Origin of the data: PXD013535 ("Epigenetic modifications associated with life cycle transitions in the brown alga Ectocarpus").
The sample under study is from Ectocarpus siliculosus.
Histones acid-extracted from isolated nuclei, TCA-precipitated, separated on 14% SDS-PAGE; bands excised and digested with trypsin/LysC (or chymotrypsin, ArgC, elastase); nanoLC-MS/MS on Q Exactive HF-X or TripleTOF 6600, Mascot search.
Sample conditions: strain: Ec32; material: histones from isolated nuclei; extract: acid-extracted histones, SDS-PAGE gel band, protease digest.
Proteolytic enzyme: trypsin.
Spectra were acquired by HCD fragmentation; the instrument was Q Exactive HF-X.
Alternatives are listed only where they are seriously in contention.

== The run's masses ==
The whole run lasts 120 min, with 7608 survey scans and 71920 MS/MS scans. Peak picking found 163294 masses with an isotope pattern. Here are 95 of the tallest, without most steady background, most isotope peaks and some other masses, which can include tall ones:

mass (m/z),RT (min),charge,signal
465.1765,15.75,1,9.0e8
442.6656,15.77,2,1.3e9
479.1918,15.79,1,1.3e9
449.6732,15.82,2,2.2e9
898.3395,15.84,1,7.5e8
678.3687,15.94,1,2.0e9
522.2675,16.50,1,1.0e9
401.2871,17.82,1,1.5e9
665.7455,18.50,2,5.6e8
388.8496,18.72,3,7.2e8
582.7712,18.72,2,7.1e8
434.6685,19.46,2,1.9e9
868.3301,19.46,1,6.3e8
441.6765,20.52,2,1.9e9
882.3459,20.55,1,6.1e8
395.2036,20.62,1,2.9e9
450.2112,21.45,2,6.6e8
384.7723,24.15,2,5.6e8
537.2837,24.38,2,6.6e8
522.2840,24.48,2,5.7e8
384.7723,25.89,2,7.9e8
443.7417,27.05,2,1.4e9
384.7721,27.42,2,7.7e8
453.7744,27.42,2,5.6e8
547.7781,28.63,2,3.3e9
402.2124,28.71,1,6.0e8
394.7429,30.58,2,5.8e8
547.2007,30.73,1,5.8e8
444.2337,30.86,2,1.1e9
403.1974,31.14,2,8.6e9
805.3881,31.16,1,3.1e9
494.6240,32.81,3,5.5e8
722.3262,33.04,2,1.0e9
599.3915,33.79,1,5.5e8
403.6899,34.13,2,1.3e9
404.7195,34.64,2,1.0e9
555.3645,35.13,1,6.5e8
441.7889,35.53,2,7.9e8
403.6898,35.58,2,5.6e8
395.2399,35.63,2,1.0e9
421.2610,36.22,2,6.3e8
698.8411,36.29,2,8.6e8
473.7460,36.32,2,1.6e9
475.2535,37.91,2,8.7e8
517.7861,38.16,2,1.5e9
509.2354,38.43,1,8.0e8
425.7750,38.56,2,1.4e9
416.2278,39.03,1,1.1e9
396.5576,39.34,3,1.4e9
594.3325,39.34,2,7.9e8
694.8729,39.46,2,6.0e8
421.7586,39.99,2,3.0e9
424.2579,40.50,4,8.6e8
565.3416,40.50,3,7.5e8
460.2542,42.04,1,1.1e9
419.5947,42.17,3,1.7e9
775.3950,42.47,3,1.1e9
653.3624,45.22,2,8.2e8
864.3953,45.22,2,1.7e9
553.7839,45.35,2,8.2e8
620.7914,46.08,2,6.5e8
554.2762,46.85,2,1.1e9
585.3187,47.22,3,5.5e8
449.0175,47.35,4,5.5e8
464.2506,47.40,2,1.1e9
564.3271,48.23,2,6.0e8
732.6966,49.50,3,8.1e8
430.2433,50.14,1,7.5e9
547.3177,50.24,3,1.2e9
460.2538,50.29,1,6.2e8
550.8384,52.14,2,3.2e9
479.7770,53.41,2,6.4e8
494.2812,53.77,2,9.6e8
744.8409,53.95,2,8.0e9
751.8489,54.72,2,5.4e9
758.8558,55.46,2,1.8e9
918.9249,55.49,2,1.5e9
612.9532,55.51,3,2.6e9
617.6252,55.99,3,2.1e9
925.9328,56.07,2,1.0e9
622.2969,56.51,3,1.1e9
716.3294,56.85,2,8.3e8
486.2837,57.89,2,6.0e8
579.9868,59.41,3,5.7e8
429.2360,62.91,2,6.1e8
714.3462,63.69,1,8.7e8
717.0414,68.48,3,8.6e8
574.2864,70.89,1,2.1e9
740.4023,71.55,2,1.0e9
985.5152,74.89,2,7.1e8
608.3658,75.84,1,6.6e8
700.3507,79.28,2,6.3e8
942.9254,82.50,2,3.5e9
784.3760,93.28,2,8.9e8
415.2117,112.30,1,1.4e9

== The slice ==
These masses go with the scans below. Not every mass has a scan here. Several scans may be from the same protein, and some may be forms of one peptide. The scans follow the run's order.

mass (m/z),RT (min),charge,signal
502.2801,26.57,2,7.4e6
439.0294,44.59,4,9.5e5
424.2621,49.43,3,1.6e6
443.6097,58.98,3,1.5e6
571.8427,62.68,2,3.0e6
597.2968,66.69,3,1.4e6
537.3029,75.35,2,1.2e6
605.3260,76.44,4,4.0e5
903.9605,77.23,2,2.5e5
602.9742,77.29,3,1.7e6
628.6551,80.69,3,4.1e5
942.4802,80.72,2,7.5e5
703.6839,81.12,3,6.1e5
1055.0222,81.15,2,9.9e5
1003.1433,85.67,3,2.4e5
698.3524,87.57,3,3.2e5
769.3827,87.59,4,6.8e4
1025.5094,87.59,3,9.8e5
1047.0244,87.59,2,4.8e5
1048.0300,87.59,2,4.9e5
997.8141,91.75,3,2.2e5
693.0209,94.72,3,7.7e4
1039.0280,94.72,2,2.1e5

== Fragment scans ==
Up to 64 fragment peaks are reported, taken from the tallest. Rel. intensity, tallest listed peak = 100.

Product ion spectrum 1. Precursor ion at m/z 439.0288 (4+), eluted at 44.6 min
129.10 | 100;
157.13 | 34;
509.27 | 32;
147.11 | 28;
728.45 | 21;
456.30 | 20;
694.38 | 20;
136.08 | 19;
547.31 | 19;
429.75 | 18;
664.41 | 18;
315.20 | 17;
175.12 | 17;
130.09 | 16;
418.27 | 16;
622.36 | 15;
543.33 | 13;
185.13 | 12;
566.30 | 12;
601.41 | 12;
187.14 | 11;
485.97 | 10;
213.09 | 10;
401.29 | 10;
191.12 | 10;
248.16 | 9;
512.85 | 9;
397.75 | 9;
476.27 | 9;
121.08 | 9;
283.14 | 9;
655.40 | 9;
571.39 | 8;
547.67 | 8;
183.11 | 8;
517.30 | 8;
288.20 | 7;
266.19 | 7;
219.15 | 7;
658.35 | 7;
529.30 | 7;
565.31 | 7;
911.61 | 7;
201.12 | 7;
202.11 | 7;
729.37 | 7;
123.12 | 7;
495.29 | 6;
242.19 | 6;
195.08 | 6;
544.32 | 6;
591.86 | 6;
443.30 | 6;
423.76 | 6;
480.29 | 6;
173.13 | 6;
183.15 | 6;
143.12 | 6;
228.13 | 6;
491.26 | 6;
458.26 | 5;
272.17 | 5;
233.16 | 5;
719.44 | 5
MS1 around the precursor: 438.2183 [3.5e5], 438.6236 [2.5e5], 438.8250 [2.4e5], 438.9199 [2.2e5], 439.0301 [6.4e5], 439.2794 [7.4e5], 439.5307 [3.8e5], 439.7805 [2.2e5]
Peptide call: IAIKDSTLGGLLKKPAK
Match confidence: near certain
Next best: none close
From: Uncharacterized protein (Esi_0357_0021, D7FZ85)
Labelled peaks:
y1-H2O+: 129.10
y1-NH3+: 130.09
y1+: 147.11
a2+: 157.13
b2+: 185.13
y2-NH3+: 201.12
internal LGG: 228.13
y3+: 315.20
y4+: 443.30
y9++: 456.30
y14+++: 485.97
y10++: 512.85
y5+: 571.39
b12++: 591.86
y13-H2O++: 655.40
y13++: 664.41
y14-H2O++: 719.44
y14++: 728.45
y9+: 911.61

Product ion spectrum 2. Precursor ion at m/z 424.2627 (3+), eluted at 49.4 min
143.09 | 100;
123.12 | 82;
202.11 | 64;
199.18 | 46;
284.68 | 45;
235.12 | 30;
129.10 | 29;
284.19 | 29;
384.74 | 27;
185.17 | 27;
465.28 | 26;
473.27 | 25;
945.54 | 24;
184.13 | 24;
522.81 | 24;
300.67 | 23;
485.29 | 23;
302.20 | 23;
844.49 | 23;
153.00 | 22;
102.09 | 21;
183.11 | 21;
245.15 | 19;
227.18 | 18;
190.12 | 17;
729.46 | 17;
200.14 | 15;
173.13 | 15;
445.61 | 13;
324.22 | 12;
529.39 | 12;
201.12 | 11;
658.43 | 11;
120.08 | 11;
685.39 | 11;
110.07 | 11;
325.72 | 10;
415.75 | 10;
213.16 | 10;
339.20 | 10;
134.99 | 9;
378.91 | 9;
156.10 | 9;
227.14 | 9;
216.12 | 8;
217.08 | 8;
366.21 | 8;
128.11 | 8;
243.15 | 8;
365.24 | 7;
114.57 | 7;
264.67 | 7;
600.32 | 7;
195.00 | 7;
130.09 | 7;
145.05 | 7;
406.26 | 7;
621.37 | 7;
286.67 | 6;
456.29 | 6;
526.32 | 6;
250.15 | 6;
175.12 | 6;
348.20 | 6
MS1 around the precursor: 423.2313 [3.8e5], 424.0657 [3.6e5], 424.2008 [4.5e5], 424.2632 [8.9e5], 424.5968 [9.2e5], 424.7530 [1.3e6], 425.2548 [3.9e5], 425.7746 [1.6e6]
Peptide call: ILVTDAELIRK
Match confidence: near certain
Next best: none close
From: Uncharacterized protein (Esi_0357_0021, D7FZ85)
Labelled peaks:
y1-H2O+: 129.10
y1-NH3+: 130.09
a2+: 199.18
y3-NH3++: 200.14
b2+: 227.18
y6++: 365.24
y8++: 473.27
y9++: 522.81
y4+: 529.39
y5+: 658.43
y6+: 729.46
y7+: 844.49
y8+: 945.54

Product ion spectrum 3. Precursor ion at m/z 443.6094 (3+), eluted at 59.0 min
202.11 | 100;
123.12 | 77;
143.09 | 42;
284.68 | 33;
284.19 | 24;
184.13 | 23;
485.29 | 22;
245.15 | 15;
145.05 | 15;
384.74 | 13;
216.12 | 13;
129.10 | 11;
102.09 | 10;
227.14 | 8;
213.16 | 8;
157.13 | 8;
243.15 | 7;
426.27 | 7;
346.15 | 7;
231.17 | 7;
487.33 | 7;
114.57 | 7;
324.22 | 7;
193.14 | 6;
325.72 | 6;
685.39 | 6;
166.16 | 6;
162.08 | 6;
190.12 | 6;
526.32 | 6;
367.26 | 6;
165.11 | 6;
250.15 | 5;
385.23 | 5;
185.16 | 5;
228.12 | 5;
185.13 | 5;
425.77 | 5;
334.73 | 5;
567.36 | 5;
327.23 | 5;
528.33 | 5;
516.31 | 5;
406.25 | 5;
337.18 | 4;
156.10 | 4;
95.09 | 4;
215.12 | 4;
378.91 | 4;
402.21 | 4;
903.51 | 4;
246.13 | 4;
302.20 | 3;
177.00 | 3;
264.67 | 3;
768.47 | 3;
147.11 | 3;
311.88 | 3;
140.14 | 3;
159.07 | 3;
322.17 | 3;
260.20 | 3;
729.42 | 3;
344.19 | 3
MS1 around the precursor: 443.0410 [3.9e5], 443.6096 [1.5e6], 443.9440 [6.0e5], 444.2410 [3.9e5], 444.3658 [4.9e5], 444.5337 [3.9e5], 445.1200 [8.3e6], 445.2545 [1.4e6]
Against scan 1, the neutral mass is about 424.28 Da lighter. The peaks in common include that scan's b2+ and y1+. Moved by the same mass, divided by the ion's charge: that scan's y9+ to 487.33 (y5+ here), y14++ to 516.31 (y10++ here).
Peptide call: IAIKDSTLGGLLK
Match confidence: very likely
Next best: none close
From: Uncharacterized protein (Esi_0357_0021, D7FZ85)
Labelled peaks:
y1-H2O+: 129.10
y1+: 147.11
a2+: 157.13
b2+: 185.13
y2+: 260.20
y5+: 487.33
y10++: 516.31
b7+: 729.42
y9+: 903.51

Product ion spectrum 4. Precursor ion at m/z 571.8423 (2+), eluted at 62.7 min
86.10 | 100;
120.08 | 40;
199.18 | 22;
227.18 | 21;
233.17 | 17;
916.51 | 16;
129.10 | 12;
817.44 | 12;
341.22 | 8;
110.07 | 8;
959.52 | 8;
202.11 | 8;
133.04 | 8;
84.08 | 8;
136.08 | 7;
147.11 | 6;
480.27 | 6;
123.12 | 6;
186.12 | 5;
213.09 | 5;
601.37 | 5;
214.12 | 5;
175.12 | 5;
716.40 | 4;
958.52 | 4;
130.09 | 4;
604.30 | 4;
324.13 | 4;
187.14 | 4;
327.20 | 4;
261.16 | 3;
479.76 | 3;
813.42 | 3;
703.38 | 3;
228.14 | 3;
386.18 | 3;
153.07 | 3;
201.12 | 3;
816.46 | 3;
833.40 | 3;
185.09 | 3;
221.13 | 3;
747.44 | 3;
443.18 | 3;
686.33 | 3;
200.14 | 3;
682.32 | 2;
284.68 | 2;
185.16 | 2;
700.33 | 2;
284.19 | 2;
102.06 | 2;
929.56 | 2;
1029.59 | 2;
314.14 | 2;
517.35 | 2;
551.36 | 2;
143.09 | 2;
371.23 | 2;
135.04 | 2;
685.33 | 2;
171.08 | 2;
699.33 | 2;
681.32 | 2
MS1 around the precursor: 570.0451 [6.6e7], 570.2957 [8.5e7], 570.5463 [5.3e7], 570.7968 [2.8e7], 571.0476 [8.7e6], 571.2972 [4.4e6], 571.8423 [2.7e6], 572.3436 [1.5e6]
Against scan 2, this peptide measures about 128.10 Da lighter. Shared peaks include that scan's b2+. Moved by the same mass: scan 2's y6+ to 601.37 (y5+ here), y7+ to 716.40 (y6+ here), y8+ to 817.44 (y7+ here).
Peptide call: ILVTDAELIR
Match confidence: near certain
Next best: none close
From: Uncharacterized protein (Esi_0357_0021, D7FZ85)
Labelled peaks:
immonium L/I: 86.10
immonium E: 102.06
y1+: 175.12
a2+: 199.18
internal VT: 201.12
b2+: 227.18
y5+: 601.37
y6+: 716.40
y7+: 817.44
y8+: 916.51
y9+: 1029.59
Probably co-isolated: NVLLVGLSGDR (2+, m/z 571.83): b2+ 214.12, b3+ 327.20, y6+ 604.30, y7+ 703.38, y8+ 816.46

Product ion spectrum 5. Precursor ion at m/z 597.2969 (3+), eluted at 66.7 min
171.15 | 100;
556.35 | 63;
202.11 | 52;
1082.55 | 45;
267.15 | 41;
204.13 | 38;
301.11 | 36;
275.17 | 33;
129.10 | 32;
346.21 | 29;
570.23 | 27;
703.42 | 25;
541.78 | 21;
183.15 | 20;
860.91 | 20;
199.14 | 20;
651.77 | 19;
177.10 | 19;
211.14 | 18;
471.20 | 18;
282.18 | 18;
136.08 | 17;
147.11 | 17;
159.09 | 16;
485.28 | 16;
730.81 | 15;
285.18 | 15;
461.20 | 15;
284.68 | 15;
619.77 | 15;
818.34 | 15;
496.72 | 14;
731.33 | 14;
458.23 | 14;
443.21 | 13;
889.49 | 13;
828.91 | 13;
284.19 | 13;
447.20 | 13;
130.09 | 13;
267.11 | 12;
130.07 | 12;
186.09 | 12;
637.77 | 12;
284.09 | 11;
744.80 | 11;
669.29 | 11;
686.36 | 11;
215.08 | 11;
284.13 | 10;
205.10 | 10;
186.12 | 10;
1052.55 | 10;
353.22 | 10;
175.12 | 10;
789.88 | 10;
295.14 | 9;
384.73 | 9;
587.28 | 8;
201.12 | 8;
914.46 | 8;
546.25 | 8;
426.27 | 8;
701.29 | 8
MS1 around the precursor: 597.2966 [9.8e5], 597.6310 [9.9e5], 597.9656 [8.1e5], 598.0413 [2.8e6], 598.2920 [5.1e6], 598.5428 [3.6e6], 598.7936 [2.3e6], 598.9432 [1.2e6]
Peptide call: FFGQDIPADIVEHSSK
Match confidence: very likely
Next best: none close
From: Uncharacterized protein (Esi_0357_0021, D7FZ85)
Labelled peaks:
y1-H2O+: 129.10
y1-NH3+: 130.09
y1+: 147.11
a2+: 267.15
b2+: 295.14
y4+: 458.23
y10++: 541.78
y5+: 587.28
y8+: 914.46
y10+: 1082.55
Probably co-isolated: VVGFEHPESHAM(+15.99)YWFPLAAGK (4+, m/z 598.04): b2+ 199.14, y2+ 204.13, y3+ 275.17, y4+ 346.21, y6+ 556.35, y7+ 703.42, y8+ 889.49

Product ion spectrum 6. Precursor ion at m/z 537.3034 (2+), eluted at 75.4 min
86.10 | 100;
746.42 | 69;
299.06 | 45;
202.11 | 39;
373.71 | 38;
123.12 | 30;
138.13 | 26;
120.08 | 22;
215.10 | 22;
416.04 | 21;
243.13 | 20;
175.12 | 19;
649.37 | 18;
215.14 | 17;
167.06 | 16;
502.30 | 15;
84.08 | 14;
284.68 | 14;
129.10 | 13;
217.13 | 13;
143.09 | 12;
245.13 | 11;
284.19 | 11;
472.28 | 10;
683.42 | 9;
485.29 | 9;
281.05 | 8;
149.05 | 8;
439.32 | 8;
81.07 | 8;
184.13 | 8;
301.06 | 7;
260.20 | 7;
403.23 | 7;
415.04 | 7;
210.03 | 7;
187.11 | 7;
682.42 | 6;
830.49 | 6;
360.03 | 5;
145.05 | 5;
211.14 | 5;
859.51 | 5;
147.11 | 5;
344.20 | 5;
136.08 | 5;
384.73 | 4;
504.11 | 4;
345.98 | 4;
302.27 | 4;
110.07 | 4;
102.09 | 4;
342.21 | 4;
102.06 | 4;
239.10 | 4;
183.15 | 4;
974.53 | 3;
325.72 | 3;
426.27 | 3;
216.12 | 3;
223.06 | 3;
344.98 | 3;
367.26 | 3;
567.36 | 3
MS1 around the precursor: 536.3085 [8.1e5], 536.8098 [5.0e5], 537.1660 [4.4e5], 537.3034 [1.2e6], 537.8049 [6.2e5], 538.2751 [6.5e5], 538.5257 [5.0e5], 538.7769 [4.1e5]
Peptide call: VDIPFVIDR
Match confidence: near certain
Next best: none close
From: Uncharacterized protein (Esi_0357_0021, D7FZ85)
Labelled peaks:
immonium L/I: 86.10
immonium F: 120.08
y1+: 175.12
a2+: 187.11
b2+: 215.10
internal PFV: 344.20
y6++: 373.71
y3+: 403.23
y4+: 502.30
y5+: 649.37
y6+: 746.42
y7+: 859.51
y8+: 974.53

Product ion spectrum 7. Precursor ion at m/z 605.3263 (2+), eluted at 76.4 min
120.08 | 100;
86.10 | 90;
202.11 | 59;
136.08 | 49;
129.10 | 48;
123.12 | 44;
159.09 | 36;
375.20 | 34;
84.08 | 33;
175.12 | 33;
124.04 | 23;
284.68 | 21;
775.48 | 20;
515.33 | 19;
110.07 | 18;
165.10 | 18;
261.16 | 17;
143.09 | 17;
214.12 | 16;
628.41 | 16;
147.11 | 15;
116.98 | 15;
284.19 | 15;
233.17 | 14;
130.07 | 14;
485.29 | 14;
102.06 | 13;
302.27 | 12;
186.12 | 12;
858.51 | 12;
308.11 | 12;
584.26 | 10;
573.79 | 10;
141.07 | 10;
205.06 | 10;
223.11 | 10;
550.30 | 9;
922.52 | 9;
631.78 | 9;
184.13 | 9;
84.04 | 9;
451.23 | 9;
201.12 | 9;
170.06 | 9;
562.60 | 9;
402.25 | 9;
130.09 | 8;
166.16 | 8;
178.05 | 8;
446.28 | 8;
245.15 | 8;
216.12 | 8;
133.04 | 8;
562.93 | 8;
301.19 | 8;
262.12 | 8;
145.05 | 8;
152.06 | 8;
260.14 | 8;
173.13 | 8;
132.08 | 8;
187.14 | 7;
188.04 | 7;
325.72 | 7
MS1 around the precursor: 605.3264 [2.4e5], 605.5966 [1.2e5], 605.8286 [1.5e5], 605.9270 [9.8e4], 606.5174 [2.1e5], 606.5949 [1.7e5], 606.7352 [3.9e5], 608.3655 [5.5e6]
Peptide call: WTM(+15.99)FILNIR
Match confidence: very likely
Next best: none close
From: Uncharacterized protein (Esi_0357_0021, D7FZ85)
Labelled peaks:
immonium L/I: 86.10
immonium F: 120.08
immonium W: 159.09
y1+: 175.12
a2+: 260.14
y3+: 402.25
y4+: 515.33
y5+: 628.41
y6+: 775.48
y7-CH4SO+: 858.51
y7+: 922.52

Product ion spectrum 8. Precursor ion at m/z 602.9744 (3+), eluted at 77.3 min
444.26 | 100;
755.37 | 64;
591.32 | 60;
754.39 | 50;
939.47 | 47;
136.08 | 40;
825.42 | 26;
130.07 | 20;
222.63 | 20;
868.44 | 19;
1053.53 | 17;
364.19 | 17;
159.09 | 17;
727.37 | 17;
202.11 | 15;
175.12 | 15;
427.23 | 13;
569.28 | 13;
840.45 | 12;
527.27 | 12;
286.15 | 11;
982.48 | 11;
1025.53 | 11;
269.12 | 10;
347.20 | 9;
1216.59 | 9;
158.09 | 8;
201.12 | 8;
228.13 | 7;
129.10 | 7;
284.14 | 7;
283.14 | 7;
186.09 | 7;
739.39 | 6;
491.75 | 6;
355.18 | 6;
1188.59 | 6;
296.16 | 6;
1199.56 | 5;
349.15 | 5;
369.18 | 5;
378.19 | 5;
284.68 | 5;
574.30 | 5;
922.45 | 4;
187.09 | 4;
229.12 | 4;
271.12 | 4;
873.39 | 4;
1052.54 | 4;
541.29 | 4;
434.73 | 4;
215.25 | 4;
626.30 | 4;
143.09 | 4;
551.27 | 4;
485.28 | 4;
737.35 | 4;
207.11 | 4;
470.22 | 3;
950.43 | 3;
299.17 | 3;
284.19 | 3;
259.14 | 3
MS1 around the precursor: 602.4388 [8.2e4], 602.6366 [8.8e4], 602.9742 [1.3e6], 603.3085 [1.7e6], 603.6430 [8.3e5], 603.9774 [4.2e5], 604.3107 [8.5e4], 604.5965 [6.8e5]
Peptide call: ERPWWINAYFPATR
Match confidence: near certain
Next best: none close
From: Uncharacterized protein (Esi_0357_0021, D7FZ85)
Labelled peaks:
immonium Y: 136.08
y1-NH3+: 158.09
immonium W: 159.09
y1+: 175.12
internal NA: 186.09
y4++: 222.63
internal IN: 228.13
y2-NH3+: 259.14
b2-NH3+: 269.12
internal PW: 284.14
b2+: 286.15
y5++: 296.16
internal INA: 299.17
y3+: 347.20
internal NAY: 349.15
b5-H2O++: 369.18
b5++: 378.19
y4-NH3+: 427.23
b6++: 434.73
y4+: 444.26
internal PWW: 470.22
b7++: 491.75
b8++: 527.27
a4+: 541.29
b4-H2O+: 551.27
b4+: 569.28
y5-NH3+: 574.30
y5+: 591.32
a5+: 727.37
b5-H2O+: 737.35
y6+: 754.39
b5+: 755.37
y7+: 825.42
a6+: 840.45
b6+: 868.44
y8-NH3+: 922.45
y8+: 939.47
b7+: 982.48
a8+: 1025.53
y9+: 1052.54
b8+: 1053.53
a9+: 1188.59
b9-NH3+: 1199.56
b9+: 1216.59

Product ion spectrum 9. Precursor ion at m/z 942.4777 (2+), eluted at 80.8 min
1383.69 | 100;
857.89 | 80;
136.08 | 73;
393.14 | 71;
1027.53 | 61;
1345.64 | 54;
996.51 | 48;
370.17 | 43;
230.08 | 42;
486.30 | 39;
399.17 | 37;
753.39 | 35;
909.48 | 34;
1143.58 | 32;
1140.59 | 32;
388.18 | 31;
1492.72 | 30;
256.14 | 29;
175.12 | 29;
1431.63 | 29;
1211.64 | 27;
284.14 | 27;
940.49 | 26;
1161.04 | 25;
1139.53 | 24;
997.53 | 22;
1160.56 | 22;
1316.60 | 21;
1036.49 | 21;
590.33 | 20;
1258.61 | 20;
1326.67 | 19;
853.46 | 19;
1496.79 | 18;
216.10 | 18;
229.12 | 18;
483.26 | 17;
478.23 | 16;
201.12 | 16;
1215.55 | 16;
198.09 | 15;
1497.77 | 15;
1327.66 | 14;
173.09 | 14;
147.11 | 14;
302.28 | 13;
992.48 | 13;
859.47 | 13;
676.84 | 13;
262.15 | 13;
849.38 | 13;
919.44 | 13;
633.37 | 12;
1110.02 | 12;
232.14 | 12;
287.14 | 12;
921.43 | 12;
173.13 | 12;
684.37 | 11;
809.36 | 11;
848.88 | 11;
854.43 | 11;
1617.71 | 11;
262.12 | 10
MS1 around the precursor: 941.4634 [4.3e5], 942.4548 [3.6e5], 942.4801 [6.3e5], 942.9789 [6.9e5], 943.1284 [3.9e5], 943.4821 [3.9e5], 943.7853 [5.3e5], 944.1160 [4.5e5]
Peptide call: TANTIGDALSSGYFPTLR
Match confidence: near certain
Next best: none close
From: Uncharacterized protein (Esi_0357_0021, D7FZ85)
Labelled peaks:
immonium Y: 136.08
b2+: 173.09
y1+: 175.12
b3+: 287.14
b4-H2O+: 370.17
b4+: 388.18
b5-H2O+: 483.26
y4+: 486.30
y5+: 633.37
y7+: 853.46
y8+: 940.49
y9+: 1027.53
y10+: 1140.59
y11+: 1211.64
y12+: 1326.67
y13+: 1383.69
y14+: 1496.79
Probably co-isolated: GLPWDTSDDDVKDFFK (2+, m/z 942.94): y1+ 147.11, y10+ 1215.55, y11+ 1316.60, y12+ 1431.63, y13+ 1617.71

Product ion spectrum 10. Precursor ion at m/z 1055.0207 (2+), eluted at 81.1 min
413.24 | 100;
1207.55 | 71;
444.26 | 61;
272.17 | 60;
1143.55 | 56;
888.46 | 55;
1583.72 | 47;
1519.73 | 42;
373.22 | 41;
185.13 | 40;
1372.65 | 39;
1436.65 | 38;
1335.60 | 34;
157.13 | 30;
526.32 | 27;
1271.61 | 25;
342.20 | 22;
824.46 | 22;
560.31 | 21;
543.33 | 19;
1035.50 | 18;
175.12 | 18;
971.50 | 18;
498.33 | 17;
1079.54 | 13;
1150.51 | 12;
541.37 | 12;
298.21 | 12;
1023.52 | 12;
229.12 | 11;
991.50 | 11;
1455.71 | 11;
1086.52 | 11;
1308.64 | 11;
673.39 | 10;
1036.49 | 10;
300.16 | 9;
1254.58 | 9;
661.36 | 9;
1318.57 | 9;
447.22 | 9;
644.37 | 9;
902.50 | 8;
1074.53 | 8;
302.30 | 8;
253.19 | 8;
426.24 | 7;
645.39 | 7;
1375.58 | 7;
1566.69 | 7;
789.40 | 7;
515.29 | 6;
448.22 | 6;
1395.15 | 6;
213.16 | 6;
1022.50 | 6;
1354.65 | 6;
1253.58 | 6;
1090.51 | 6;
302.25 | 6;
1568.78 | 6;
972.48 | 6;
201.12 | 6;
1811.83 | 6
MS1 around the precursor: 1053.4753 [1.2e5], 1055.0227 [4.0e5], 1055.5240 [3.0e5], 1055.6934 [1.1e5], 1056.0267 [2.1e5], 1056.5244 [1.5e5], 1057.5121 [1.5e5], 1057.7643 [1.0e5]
Peptide call: AILDIFTQGDM(+15.99)PM(+15.99)TVATPR
Match confidence: near certain
Next best: none close
From: Uncharacterized protein (Esi_0357_0021, D7FZ85)
Labelled peaks:
a2+: 157.13
y1+: 175.12
b2+: 185.13
internal TV: 201.12
internal LD: 229.12
y2+: 272.17
b3+: 298.21
internal ILD: 342.20
y3+: 373.22
b4+: 413.24
y4-H2O+: 426.24
y4+: 444.26
a5+: 498.33
b5+: 526.32
y5+: 543.33
y6+: 644.37
a6+: 645.39
b6+: 673.39
y8-CH4SO+: 824.46
y8+: 888.46
b8+: 902.50
y9-CH4SO+: 971.50
y9+: 1035.50
b10+: 1074.53
y11-CH4SO+: 1143.55
y10+: 1150.51
y11+: 1207.55
y12-CH4SO+: 1271.61
y12-NH3+: 1318.57
y12+: 1335.60
y13-CH4SO+: 1372.65
y13+: 1436.65
y14-CH4SO+: 1519.73
y14+: 1583.72
y16+: 1811.83

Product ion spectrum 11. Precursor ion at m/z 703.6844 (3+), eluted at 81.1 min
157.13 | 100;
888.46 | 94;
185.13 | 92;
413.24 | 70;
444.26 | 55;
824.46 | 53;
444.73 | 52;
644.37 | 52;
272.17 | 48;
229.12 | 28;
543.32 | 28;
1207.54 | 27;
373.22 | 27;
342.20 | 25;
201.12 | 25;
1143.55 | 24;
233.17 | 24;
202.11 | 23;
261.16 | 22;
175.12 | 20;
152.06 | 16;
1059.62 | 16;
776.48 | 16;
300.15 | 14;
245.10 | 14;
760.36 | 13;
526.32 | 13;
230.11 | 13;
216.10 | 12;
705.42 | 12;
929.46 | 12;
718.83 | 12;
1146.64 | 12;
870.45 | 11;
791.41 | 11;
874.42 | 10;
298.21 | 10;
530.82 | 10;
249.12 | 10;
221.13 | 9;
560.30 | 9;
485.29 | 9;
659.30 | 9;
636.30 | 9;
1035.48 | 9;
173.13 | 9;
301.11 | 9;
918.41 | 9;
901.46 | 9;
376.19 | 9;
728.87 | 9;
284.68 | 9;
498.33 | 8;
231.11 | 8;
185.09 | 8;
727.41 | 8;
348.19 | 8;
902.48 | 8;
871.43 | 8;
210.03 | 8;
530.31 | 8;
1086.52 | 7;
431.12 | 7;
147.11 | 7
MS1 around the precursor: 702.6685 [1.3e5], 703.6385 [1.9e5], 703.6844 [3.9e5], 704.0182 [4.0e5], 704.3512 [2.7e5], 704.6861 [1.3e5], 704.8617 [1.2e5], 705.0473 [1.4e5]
The same neutral mass as scan 10, in a different charge state and at about the same time. Shared peaks include scan 10's y1+, y2+, y3+, y4+, y5+, y6+, y8+ and y11+.
Peptide call: AILDIFTQGDM(+15.99)PM(+15.99)TVATPR
Match confidence: near certain
Next best: none close
From: Uncharacterized protein (Esi_0357_0021, D7FZ85)
Labelled peaks:
a2+: 157.13
internal TV-CO: 173.13
y1+: 175.12
b2+: 185.13
internal TV: 201.12
internal FT-CO: 221.13
internal LD: 229.12
internal TQ: 230.11
internal FT-H2O: 231.11
internal IF-CO: 233.17
internal M(+15.99)P: 245.10
internal FT: 249.12
internal IF: 261.16
y2+: 272.17
b3+: 298.21
internal QGD: 301.11
internal ILD: 342.20
y3+: 373.22
internal DIF: 376.19
b4+: 413.24
y4+: 444.26
y8++: 444.73
a5+: 498.33
b5+: 526.32
y5+: 543.32
y6+: 644.37
y12-H2O++: 659.30
y13++: 718.83
y7-CH4SO+: 727.41
y7+: 791.41
y8-CH4SO+: 824.46
y8-H2O+: 870.45
y8-NH3+: 871.43
y8+: 888.46
y10-CH4SO+: 1086.52
y11-CH4SO+: 1143.55
y11+: 1207.54

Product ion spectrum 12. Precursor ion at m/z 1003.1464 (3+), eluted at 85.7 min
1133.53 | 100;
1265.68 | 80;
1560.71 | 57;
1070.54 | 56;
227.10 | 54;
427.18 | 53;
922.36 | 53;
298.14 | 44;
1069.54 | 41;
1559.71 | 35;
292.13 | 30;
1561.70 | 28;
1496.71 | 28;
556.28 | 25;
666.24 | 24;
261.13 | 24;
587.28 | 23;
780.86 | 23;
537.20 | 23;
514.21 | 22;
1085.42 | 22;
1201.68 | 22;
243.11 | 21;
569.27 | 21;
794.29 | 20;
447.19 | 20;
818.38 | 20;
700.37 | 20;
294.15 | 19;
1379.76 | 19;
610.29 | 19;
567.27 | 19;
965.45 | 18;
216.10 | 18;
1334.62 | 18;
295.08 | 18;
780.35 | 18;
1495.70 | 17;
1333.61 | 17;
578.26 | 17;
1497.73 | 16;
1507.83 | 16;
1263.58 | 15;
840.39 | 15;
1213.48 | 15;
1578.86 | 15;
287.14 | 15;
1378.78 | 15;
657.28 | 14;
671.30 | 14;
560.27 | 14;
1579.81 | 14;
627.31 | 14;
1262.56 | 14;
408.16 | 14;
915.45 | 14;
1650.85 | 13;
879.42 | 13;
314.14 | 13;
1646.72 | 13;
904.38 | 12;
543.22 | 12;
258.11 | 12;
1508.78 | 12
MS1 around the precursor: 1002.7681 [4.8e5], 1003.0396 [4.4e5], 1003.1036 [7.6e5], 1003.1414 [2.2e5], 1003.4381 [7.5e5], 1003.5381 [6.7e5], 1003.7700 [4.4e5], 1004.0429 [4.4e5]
Peptide call: LM(+15.99)ADLQTELARLEAADAAEGAAATDTSQTG
Match confidence: toss-up
Next best: none close
From: Uncharacterized protein (Esi_0357_0021, D7FZ85), if the peptide is right
Labelled peaks:
b2+: 261.13
y3-H2O+: 287.14
b4+: 447.19
b5+: 560.27
b6-NH3+: 671.30
y8+: 780.35
y29+++: 965.45

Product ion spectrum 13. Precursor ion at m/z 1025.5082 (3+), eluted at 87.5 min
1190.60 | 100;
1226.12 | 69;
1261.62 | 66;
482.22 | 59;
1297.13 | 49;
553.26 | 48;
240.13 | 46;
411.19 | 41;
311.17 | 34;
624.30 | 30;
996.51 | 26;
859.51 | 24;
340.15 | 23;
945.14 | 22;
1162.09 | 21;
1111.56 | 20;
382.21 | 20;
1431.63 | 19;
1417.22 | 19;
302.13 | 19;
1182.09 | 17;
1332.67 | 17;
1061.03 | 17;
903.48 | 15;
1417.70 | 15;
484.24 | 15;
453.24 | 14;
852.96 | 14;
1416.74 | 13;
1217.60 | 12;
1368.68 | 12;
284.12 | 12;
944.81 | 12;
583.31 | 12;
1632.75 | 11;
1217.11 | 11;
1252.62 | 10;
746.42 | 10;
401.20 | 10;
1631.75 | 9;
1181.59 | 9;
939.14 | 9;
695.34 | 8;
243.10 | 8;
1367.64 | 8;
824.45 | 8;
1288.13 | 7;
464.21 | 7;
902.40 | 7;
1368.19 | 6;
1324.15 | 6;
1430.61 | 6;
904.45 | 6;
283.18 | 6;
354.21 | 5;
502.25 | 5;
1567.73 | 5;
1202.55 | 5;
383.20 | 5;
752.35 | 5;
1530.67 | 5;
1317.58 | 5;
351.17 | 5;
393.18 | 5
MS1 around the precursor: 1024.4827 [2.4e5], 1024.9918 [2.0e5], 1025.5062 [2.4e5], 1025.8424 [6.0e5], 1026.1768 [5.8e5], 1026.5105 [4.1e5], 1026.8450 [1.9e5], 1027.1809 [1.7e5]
Peptide call: (+42.01)-AEPAAAAAGTTEGETGPGYTRVDIPFVIDR
Match confidence: near certain
Next best: none close
From: Uncharacterized protein (Esi_0357_0021, D7FZ85)
Labelled peaks:
internal PAA: 240.13
b2+: 243.10
internal PAAA: 311.17
b3+: 340.15
internal PAAAA: 382.21
b4-H2O+: 393.18
b4+: 411.19
internal PAAAAA: 453.24
b5-H2O+: 464.21
b5+: 482.22
b6+: 553.26
b7+: 624.30
b8+: 695.34
y6+: 746.42
b9+: 752.35
y14++: 824.45
y15++: 852.96
y7+: 859.51
y16++: 903.48
y28+++: 944.81
y28+++ isotope: 945.14
y18++: 996.51
y19++: 1061.03
y20++: 1111.56
y21++: 1162.09
y22-H2O++: 1181.59
y22-NH3++: 1182.09
y22++: 1190.60
y23-H2O++: 1217.11
y23-NH3++: 1217.60
y23++: 1226.12
y24-H2O++: 1252.62
y24++: 1261.62
y25-H2O++: 1288.13
y25++: 1297.13
y26-NH3++: 1324.15
y26++: 1332.67
y27++: 1368.19

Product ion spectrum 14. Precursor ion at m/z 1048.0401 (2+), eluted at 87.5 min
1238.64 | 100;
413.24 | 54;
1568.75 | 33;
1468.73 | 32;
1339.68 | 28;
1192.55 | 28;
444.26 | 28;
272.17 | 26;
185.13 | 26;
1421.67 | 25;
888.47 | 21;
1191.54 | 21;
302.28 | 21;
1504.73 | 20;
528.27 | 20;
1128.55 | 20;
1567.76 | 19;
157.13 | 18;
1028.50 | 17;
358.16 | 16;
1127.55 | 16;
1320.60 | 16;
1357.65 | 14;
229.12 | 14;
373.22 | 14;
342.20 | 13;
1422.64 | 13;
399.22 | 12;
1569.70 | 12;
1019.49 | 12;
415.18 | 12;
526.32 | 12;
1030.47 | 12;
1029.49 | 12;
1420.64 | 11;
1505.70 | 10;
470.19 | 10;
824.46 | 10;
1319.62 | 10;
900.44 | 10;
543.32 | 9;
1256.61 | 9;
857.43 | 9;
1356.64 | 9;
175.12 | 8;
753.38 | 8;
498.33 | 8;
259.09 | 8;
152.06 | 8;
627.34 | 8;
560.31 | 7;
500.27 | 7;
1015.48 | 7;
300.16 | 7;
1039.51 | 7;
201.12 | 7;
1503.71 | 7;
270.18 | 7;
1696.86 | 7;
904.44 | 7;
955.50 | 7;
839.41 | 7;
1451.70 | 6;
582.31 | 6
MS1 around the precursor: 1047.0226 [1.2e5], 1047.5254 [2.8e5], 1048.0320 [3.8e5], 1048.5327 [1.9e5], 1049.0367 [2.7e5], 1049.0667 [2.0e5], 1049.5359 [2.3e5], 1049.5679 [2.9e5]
Peptide call: AILDIFTQGDMPM(+15.99)TVATPR with an M+2 precursor
Match confidence: very likely
Next best: none close
From: Uncharacterized protein (Esi_0357_0021, D7FZ85)
Labelled peaks:
a2+: 157.13
y1+: 175.12
b2+: 185.13
y2+: 272.17
internal ILD: 342.20
y3+: 373.22
b4+: 413.24
y4+: 444.26
a5+: 498.33
b5+: 526.32
y5+: 543.32
y6-NH3+: 627.34
y8-CH4SO+: 824.46
y8+: 888.47
y9-CH4SO+: 955.50
y9+: 1019.49
y11-CH4SO+: 1127.55
y11-CH4SO+ isotope: 1128.55
y11+: 1191.54
y11+ isotope: 1192.55
y12+: 1319.62
y13+: 1420.64
Probably co-isolated: LGVEEVETPIGAFNELYSK (2+, m/z 1048.03): b3+ 270.18, b4+ 399.22, b5+ 528.27, y6+ 753.38, b8+ 857.43, y11+ 1238.64, y13+ 1468.73

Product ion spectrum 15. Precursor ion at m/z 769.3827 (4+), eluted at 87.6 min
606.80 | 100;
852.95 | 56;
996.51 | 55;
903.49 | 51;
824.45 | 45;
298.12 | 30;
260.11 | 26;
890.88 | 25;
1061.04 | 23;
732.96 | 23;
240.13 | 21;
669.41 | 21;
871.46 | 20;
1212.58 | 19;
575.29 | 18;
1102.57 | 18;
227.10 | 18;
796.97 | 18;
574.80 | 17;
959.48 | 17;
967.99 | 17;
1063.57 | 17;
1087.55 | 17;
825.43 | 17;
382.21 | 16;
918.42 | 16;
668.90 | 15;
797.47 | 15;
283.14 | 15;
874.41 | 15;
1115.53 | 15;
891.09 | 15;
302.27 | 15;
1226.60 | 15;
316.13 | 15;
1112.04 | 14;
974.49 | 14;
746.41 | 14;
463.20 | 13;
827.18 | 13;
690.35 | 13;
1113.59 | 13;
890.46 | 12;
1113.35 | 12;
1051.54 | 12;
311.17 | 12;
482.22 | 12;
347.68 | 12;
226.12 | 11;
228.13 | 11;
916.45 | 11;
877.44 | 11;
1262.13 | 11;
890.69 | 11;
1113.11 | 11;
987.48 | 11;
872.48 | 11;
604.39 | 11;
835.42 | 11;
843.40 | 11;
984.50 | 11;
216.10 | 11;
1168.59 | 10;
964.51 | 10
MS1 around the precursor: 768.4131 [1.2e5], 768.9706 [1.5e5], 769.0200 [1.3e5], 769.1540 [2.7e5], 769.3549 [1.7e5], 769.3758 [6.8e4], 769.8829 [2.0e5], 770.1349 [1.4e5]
The same neutral mass as scan 13, in a different charge state and at about the same time. Shared peaks include that scan's b5+, y6+, y14++, y15++, y16++, y18++ and y19++.
Peptide call: (+42.01)-AEPAAAAAGTTEGETGPGYTRVDIPFVIDR
Match confidence: very likely
Next best: none close
From: Uncharacterized protein (Esi_0357_0021, D7FZ85)
Labelled peaks:
internal PAA: 240.13
internal PAAA: 311.17
internal PAAAA: 382.21
b5+: 482.22
internal PGYTR: 575.29
y6+: 746.41
y14++: 824.45
y15++: 852.95
y16++: 903.49
y17-NH3++: 959.48
y17++: 967.99
y18++: 996.51
y19++: 1061.04
y20-H2O++: 1102.57

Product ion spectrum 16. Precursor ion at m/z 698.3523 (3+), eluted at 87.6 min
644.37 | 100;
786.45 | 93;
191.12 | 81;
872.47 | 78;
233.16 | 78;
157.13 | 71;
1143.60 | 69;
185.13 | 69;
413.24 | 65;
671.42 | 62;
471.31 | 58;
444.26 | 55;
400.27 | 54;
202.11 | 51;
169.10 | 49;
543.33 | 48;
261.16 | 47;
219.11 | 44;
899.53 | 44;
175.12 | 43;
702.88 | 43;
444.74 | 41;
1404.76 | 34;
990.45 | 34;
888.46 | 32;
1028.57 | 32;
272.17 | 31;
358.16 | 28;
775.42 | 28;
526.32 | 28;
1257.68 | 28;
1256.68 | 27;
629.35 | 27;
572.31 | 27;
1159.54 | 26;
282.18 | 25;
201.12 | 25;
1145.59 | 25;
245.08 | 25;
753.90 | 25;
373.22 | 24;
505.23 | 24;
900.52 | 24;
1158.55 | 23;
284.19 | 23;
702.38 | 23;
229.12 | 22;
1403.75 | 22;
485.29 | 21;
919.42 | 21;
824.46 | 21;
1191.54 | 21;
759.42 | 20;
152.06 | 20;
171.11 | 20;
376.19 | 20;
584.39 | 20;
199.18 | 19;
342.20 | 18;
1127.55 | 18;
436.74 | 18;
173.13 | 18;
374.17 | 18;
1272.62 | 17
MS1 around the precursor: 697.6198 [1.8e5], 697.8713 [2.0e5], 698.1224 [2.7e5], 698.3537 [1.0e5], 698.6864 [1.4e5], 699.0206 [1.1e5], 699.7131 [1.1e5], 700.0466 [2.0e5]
Compared with scan 10, the neutral mass is about 15.99 Da lighter. The peaks in common include that scan's b4+, b5+, y1+, y2+, y3+, y4+, y5+ and y6+. Moved by the same mass: that scan's y8+ to 872.47, y11+ to 1191.54.
Peptide call: AILDIFTQGDM(+15.99)PMTVATPR
Match confidence: very likely
Next best: none close
From: Uncharacterized protein (Esi_0357_0021, D7FZ85)
Labelled peaks:
a2+: 157.13
y1+: 175.12
b2+: 185.13
y2+: 272.17
internal ILD: 342.20
y3+: 373.22
internal DIF: 376.19
b4+: 413.24
y8++: 436.74
y4+: 444.26
b5+: 526.32
y5+: 543.33
y6+: 644.37
y8+: 872.47
y11-CH4SO+: 1127.55
y11+: 1191.54

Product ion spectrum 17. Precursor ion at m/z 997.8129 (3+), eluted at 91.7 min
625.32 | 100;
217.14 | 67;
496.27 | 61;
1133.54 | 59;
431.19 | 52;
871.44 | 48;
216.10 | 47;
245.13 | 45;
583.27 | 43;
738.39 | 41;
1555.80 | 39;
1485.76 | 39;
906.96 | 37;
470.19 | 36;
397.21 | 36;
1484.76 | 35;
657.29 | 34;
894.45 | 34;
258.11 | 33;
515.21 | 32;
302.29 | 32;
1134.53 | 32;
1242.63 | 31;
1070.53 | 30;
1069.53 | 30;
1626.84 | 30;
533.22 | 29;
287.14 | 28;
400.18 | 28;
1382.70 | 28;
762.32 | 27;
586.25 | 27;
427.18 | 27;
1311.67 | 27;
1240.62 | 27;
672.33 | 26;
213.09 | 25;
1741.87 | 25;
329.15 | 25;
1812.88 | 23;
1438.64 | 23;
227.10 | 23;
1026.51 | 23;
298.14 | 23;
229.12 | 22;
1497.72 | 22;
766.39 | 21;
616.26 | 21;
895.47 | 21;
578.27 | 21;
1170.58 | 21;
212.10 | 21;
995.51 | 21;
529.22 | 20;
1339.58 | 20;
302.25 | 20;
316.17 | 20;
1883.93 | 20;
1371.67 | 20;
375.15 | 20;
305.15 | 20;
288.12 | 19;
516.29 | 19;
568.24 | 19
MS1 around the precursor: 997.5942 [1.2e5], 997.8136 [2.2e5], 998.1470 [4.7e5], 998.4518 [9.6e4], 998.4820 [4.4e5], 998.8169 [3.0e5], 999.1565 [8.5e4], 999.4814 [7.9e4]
Peptide call: LMADLQTELARLEAADAAEGAAATDTSQTG
Match confidence: very likely
Next best: none close
From: Uncharacterized protein (Esi_0357_0021, D7FZ85)
Labelled peaks:
a2+: 217.14
b2+: 245.13
internal AAD: 258.11
y3-H2O+: 287.14
y3-NH3+: 288.12
y3+: 305.15
b3+: 316.17
internal AADA: 329.15
y4-NH3+: 375.15
b4+: 431.19
b6+: 672.33
y8-H2O+: 762.32
b16++: 871.44
b17++: 906.96
b20-H2O++: 1026.51
b10-NH3+: 1069.53
b10-NH3+ isotope: 1070.53
b23-NH3++: 1133.54
b11+: 1242.63
b13+: 1484.76
b13+ isotope: 1485.76
b14+: 1555.80
b15+: 1626.84
b16+: 1741.87
b17+: 1812.88
b18+: 1883.93

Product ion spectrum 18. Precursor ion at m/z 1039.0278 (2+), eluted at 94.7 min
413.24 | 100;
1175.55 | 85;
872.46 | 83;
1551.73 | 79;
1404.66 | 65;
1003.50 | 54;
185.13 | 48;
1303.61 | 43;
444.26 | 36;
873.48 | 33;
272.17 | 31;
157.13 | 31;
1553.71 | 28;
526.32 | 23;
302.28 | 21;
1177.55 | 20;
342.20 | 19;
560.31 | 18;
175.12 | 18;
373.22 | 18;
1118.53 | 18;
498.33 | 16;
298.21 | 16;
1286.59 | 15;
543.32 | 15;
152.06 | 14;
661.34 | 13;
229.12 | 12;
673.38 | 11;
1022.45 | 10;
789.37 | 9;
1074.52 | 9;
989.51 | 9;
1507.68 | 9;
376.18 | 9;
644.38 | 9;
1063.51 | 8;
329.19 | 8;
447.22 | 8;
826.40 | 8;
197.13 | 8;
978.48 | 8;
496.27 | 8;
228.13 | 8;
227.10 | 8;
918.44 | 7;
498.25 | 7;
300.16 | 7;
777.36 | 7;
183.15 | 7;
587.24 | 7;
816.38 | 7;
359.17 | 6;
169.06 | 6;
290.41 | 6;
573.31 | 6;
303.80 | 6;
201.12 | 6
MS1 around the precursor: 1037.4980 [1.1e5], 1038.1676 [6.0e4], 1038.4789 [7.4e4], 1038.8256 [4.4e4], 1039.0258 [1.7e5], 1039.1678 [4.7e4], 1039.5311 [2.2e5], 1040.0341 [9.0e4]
Against scan 16, this peptide measures about 15.99 Da lighter. Shared peaks include that scan's b5+, y1+, y2+, y3+, y4+, y5+, y6+ and y8+. Shifted by that mass: that scan's y11+ to 1175.55.
Peptide call: AILDIFTQGDMPMTVATPR
Match confidence: near certain
Next best: none close
From: Uncharacterized protein (Esi_0357_0021, D7FZ85)
Labelled peaks:
a2+: 157.13
y1+: 175.12
b2+: 185.13
internal TV: 201.12
internal LD: 229.12
y2+: 272.17
b3+: 298.21
internal ILD: 342.20
y3+: 373.22
internal DIF: 376.18
b4+: 413.24
y4+: 444.26
a5+: 498.33
b5+: 526.32
y5+: 543.32
y6+: 644.38
y8+: 872.46
y9+: 1003.50
y10+: 1118.53
y11+: 1175.55
y12-NH3+: 1286.59
y12+: 1303.61
y13+: 1404.66
y14+: 1551.73

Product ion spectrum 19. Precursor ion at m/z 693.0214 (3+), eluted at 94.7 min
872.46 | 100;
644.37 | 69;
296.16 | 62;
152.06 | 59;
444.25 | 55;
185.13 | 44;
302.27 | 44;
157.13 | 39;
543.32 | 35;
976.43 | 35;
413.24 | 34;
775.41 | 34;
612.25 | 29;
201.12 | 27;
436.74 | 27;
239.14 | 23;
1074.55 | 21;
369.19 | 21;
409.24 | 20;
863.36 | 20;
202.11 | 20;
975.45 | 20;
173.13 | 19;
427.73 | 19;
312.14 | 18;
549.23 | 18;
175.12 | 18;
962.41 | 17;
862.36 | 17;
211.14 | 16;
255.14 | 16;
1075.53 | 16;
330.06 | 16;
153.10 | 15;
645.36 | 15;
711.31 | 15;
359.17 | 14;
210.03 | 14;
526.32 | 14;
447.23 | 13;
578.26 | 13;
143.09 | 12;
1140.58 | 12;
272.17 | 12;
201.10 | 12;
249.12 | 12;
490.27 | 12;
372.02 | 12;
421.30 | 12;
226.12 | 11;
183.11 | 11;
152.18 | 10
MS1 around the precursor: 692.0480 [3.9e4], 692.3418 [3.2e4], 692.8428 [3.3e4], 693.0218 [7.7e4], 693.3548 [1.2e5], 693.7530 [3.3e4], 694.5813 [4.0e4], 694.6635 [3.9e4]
Same neutral mass as scan 18, at another charge and at about the same time. The peaks in common include that scan's b4+, b5+, y1+, y2+, y4+, y5+, y6+ and y8+.
Peptide call: AILDIFTQGDMPMTVATPR
Match confidence: near certain
Next best: none close
From: Uncharacterized protein (Esi_0357_0021, D7FZ85)
Labelled peaks:
a2+: 157.13
internal TV-CO: 173.13
y1+: 175.12
internal TV-H2O: 183.11
b2+: 185.13
internal TV: 201.12
internal FT: 249.12
y2-NH3+: 255.14
y2+: 272.17
b4+: 413.24
y8-H2O++: 427.73
y8++: 436.74
y4+: 444.25
internal IFTQ: 490.27
b5+: 526.32
y5+: 543.32
y6+: 644.37
y7+: 775.41
y8+: 872.46
b10+: 1074.55

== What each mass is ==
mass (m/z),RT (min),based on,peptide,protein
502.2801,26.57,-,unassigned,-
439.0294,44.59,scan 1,IAIKDSTLGGLLKKPAK,Uncharacterized protein (D7FZ85)
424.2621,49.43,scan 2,ILVTDAELIRK,Uncharacterized protein (D7FZ85)
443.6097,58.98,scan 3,IAIKDSTLGGLLK,Uncharacterized protein (D7FZ85)
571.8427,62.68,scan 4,ILVTDAELIR,Uncharacterized protein (D7FZ85)
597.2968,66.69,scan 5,FFGQDIPADIVEHSSK,Uncharacterized protein (D7FZ85)
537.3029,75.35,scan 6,VDIPFVIDR,Uncharacterized protein (D7FZ85)
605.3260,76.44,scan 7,WTM(+15.99)FILNIR,Uncharacterized protein (D7FZ85)
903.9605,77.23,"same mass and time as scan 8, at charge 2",ERPWWINAYFPATR,Uncharacterized protein (D7FZ85)
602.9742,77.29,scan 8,ERPWWINAYFPATR,Uncharacterized protein (D7FZ85)
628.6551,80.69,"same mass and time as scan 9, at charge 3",TANTIGDALSSGYFPTLR,Uncharacterized protein (D7FZ85)
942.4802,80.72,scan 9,TANTIGDALSSGYFPTLR,Uncharacterized protein (D7FZ85)
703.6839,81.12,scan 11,AILDIFTQGDM(+15.99)PM(+15.99)TVATPR,Uncharacterized protein (D7FZ85)
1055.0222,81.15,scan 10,AILDIFTQGDM(+15.99)PM(+15.99)TVATPR,Uncharacterized protein (D7FZ85)
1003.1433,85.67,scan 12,LM(+15.99)ADLQTELARLEAADAAEGAAATDTSQTG (uncertain),"Uncharacterized protein (D7FZ85), if the peptide is right"
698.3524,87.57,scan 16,AILDIFTQGDM(+15.99)PMTVATPR,Uncharacterized protein (D7FZ85)
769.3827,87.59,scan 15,(+42.01)-AEPAAAAAGTTEGETGPGYTRVDIPFVIDR,Uncharacterized protein (D7FZ85)
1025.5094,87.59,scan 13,(+42.01)-AEPAAAAAGTTEGETGPGYTRVDIPFVIDR,Uncharacterized protein (D7FZ85)
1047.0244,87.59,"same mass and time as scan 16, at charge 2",AILDIFTQGDM(+15.99)PMTVATPR,Uncharacterized protein (D7FZ85)
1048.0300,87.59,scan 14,AILDIFTQGDMPM(+15.99)TVATPR with an M+2 precursor,Uncharacterized protein (D7FZ85)
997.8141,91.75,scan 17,LMADLQTELARLEAADAAEGAAATDTSQTG,Uncharacterized protein (D7FZ85)
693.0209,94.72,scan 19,AILDIFTQGDMPMTVATPR,Uncharacterized protein (D7FZ85)
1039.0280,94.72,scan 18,AILDIFTQGDMPMTVATPR,Uncharacterized protein (D7FZ85)

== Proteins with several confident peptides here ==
- Scans 1, 2, 3, 4, 5, 6, 7, 8, 9, 10, 11, 13, 14, 15, 16, 17, 18 and 19: 12 peptides of Uncharacterized protein (Esi_0357_0021, D7FZ85). These scans cover residues 2-42, 59-72, 140-173, 224-259, 262-270 and 301-330 of its 330 residues. Scan 12 may belong here too.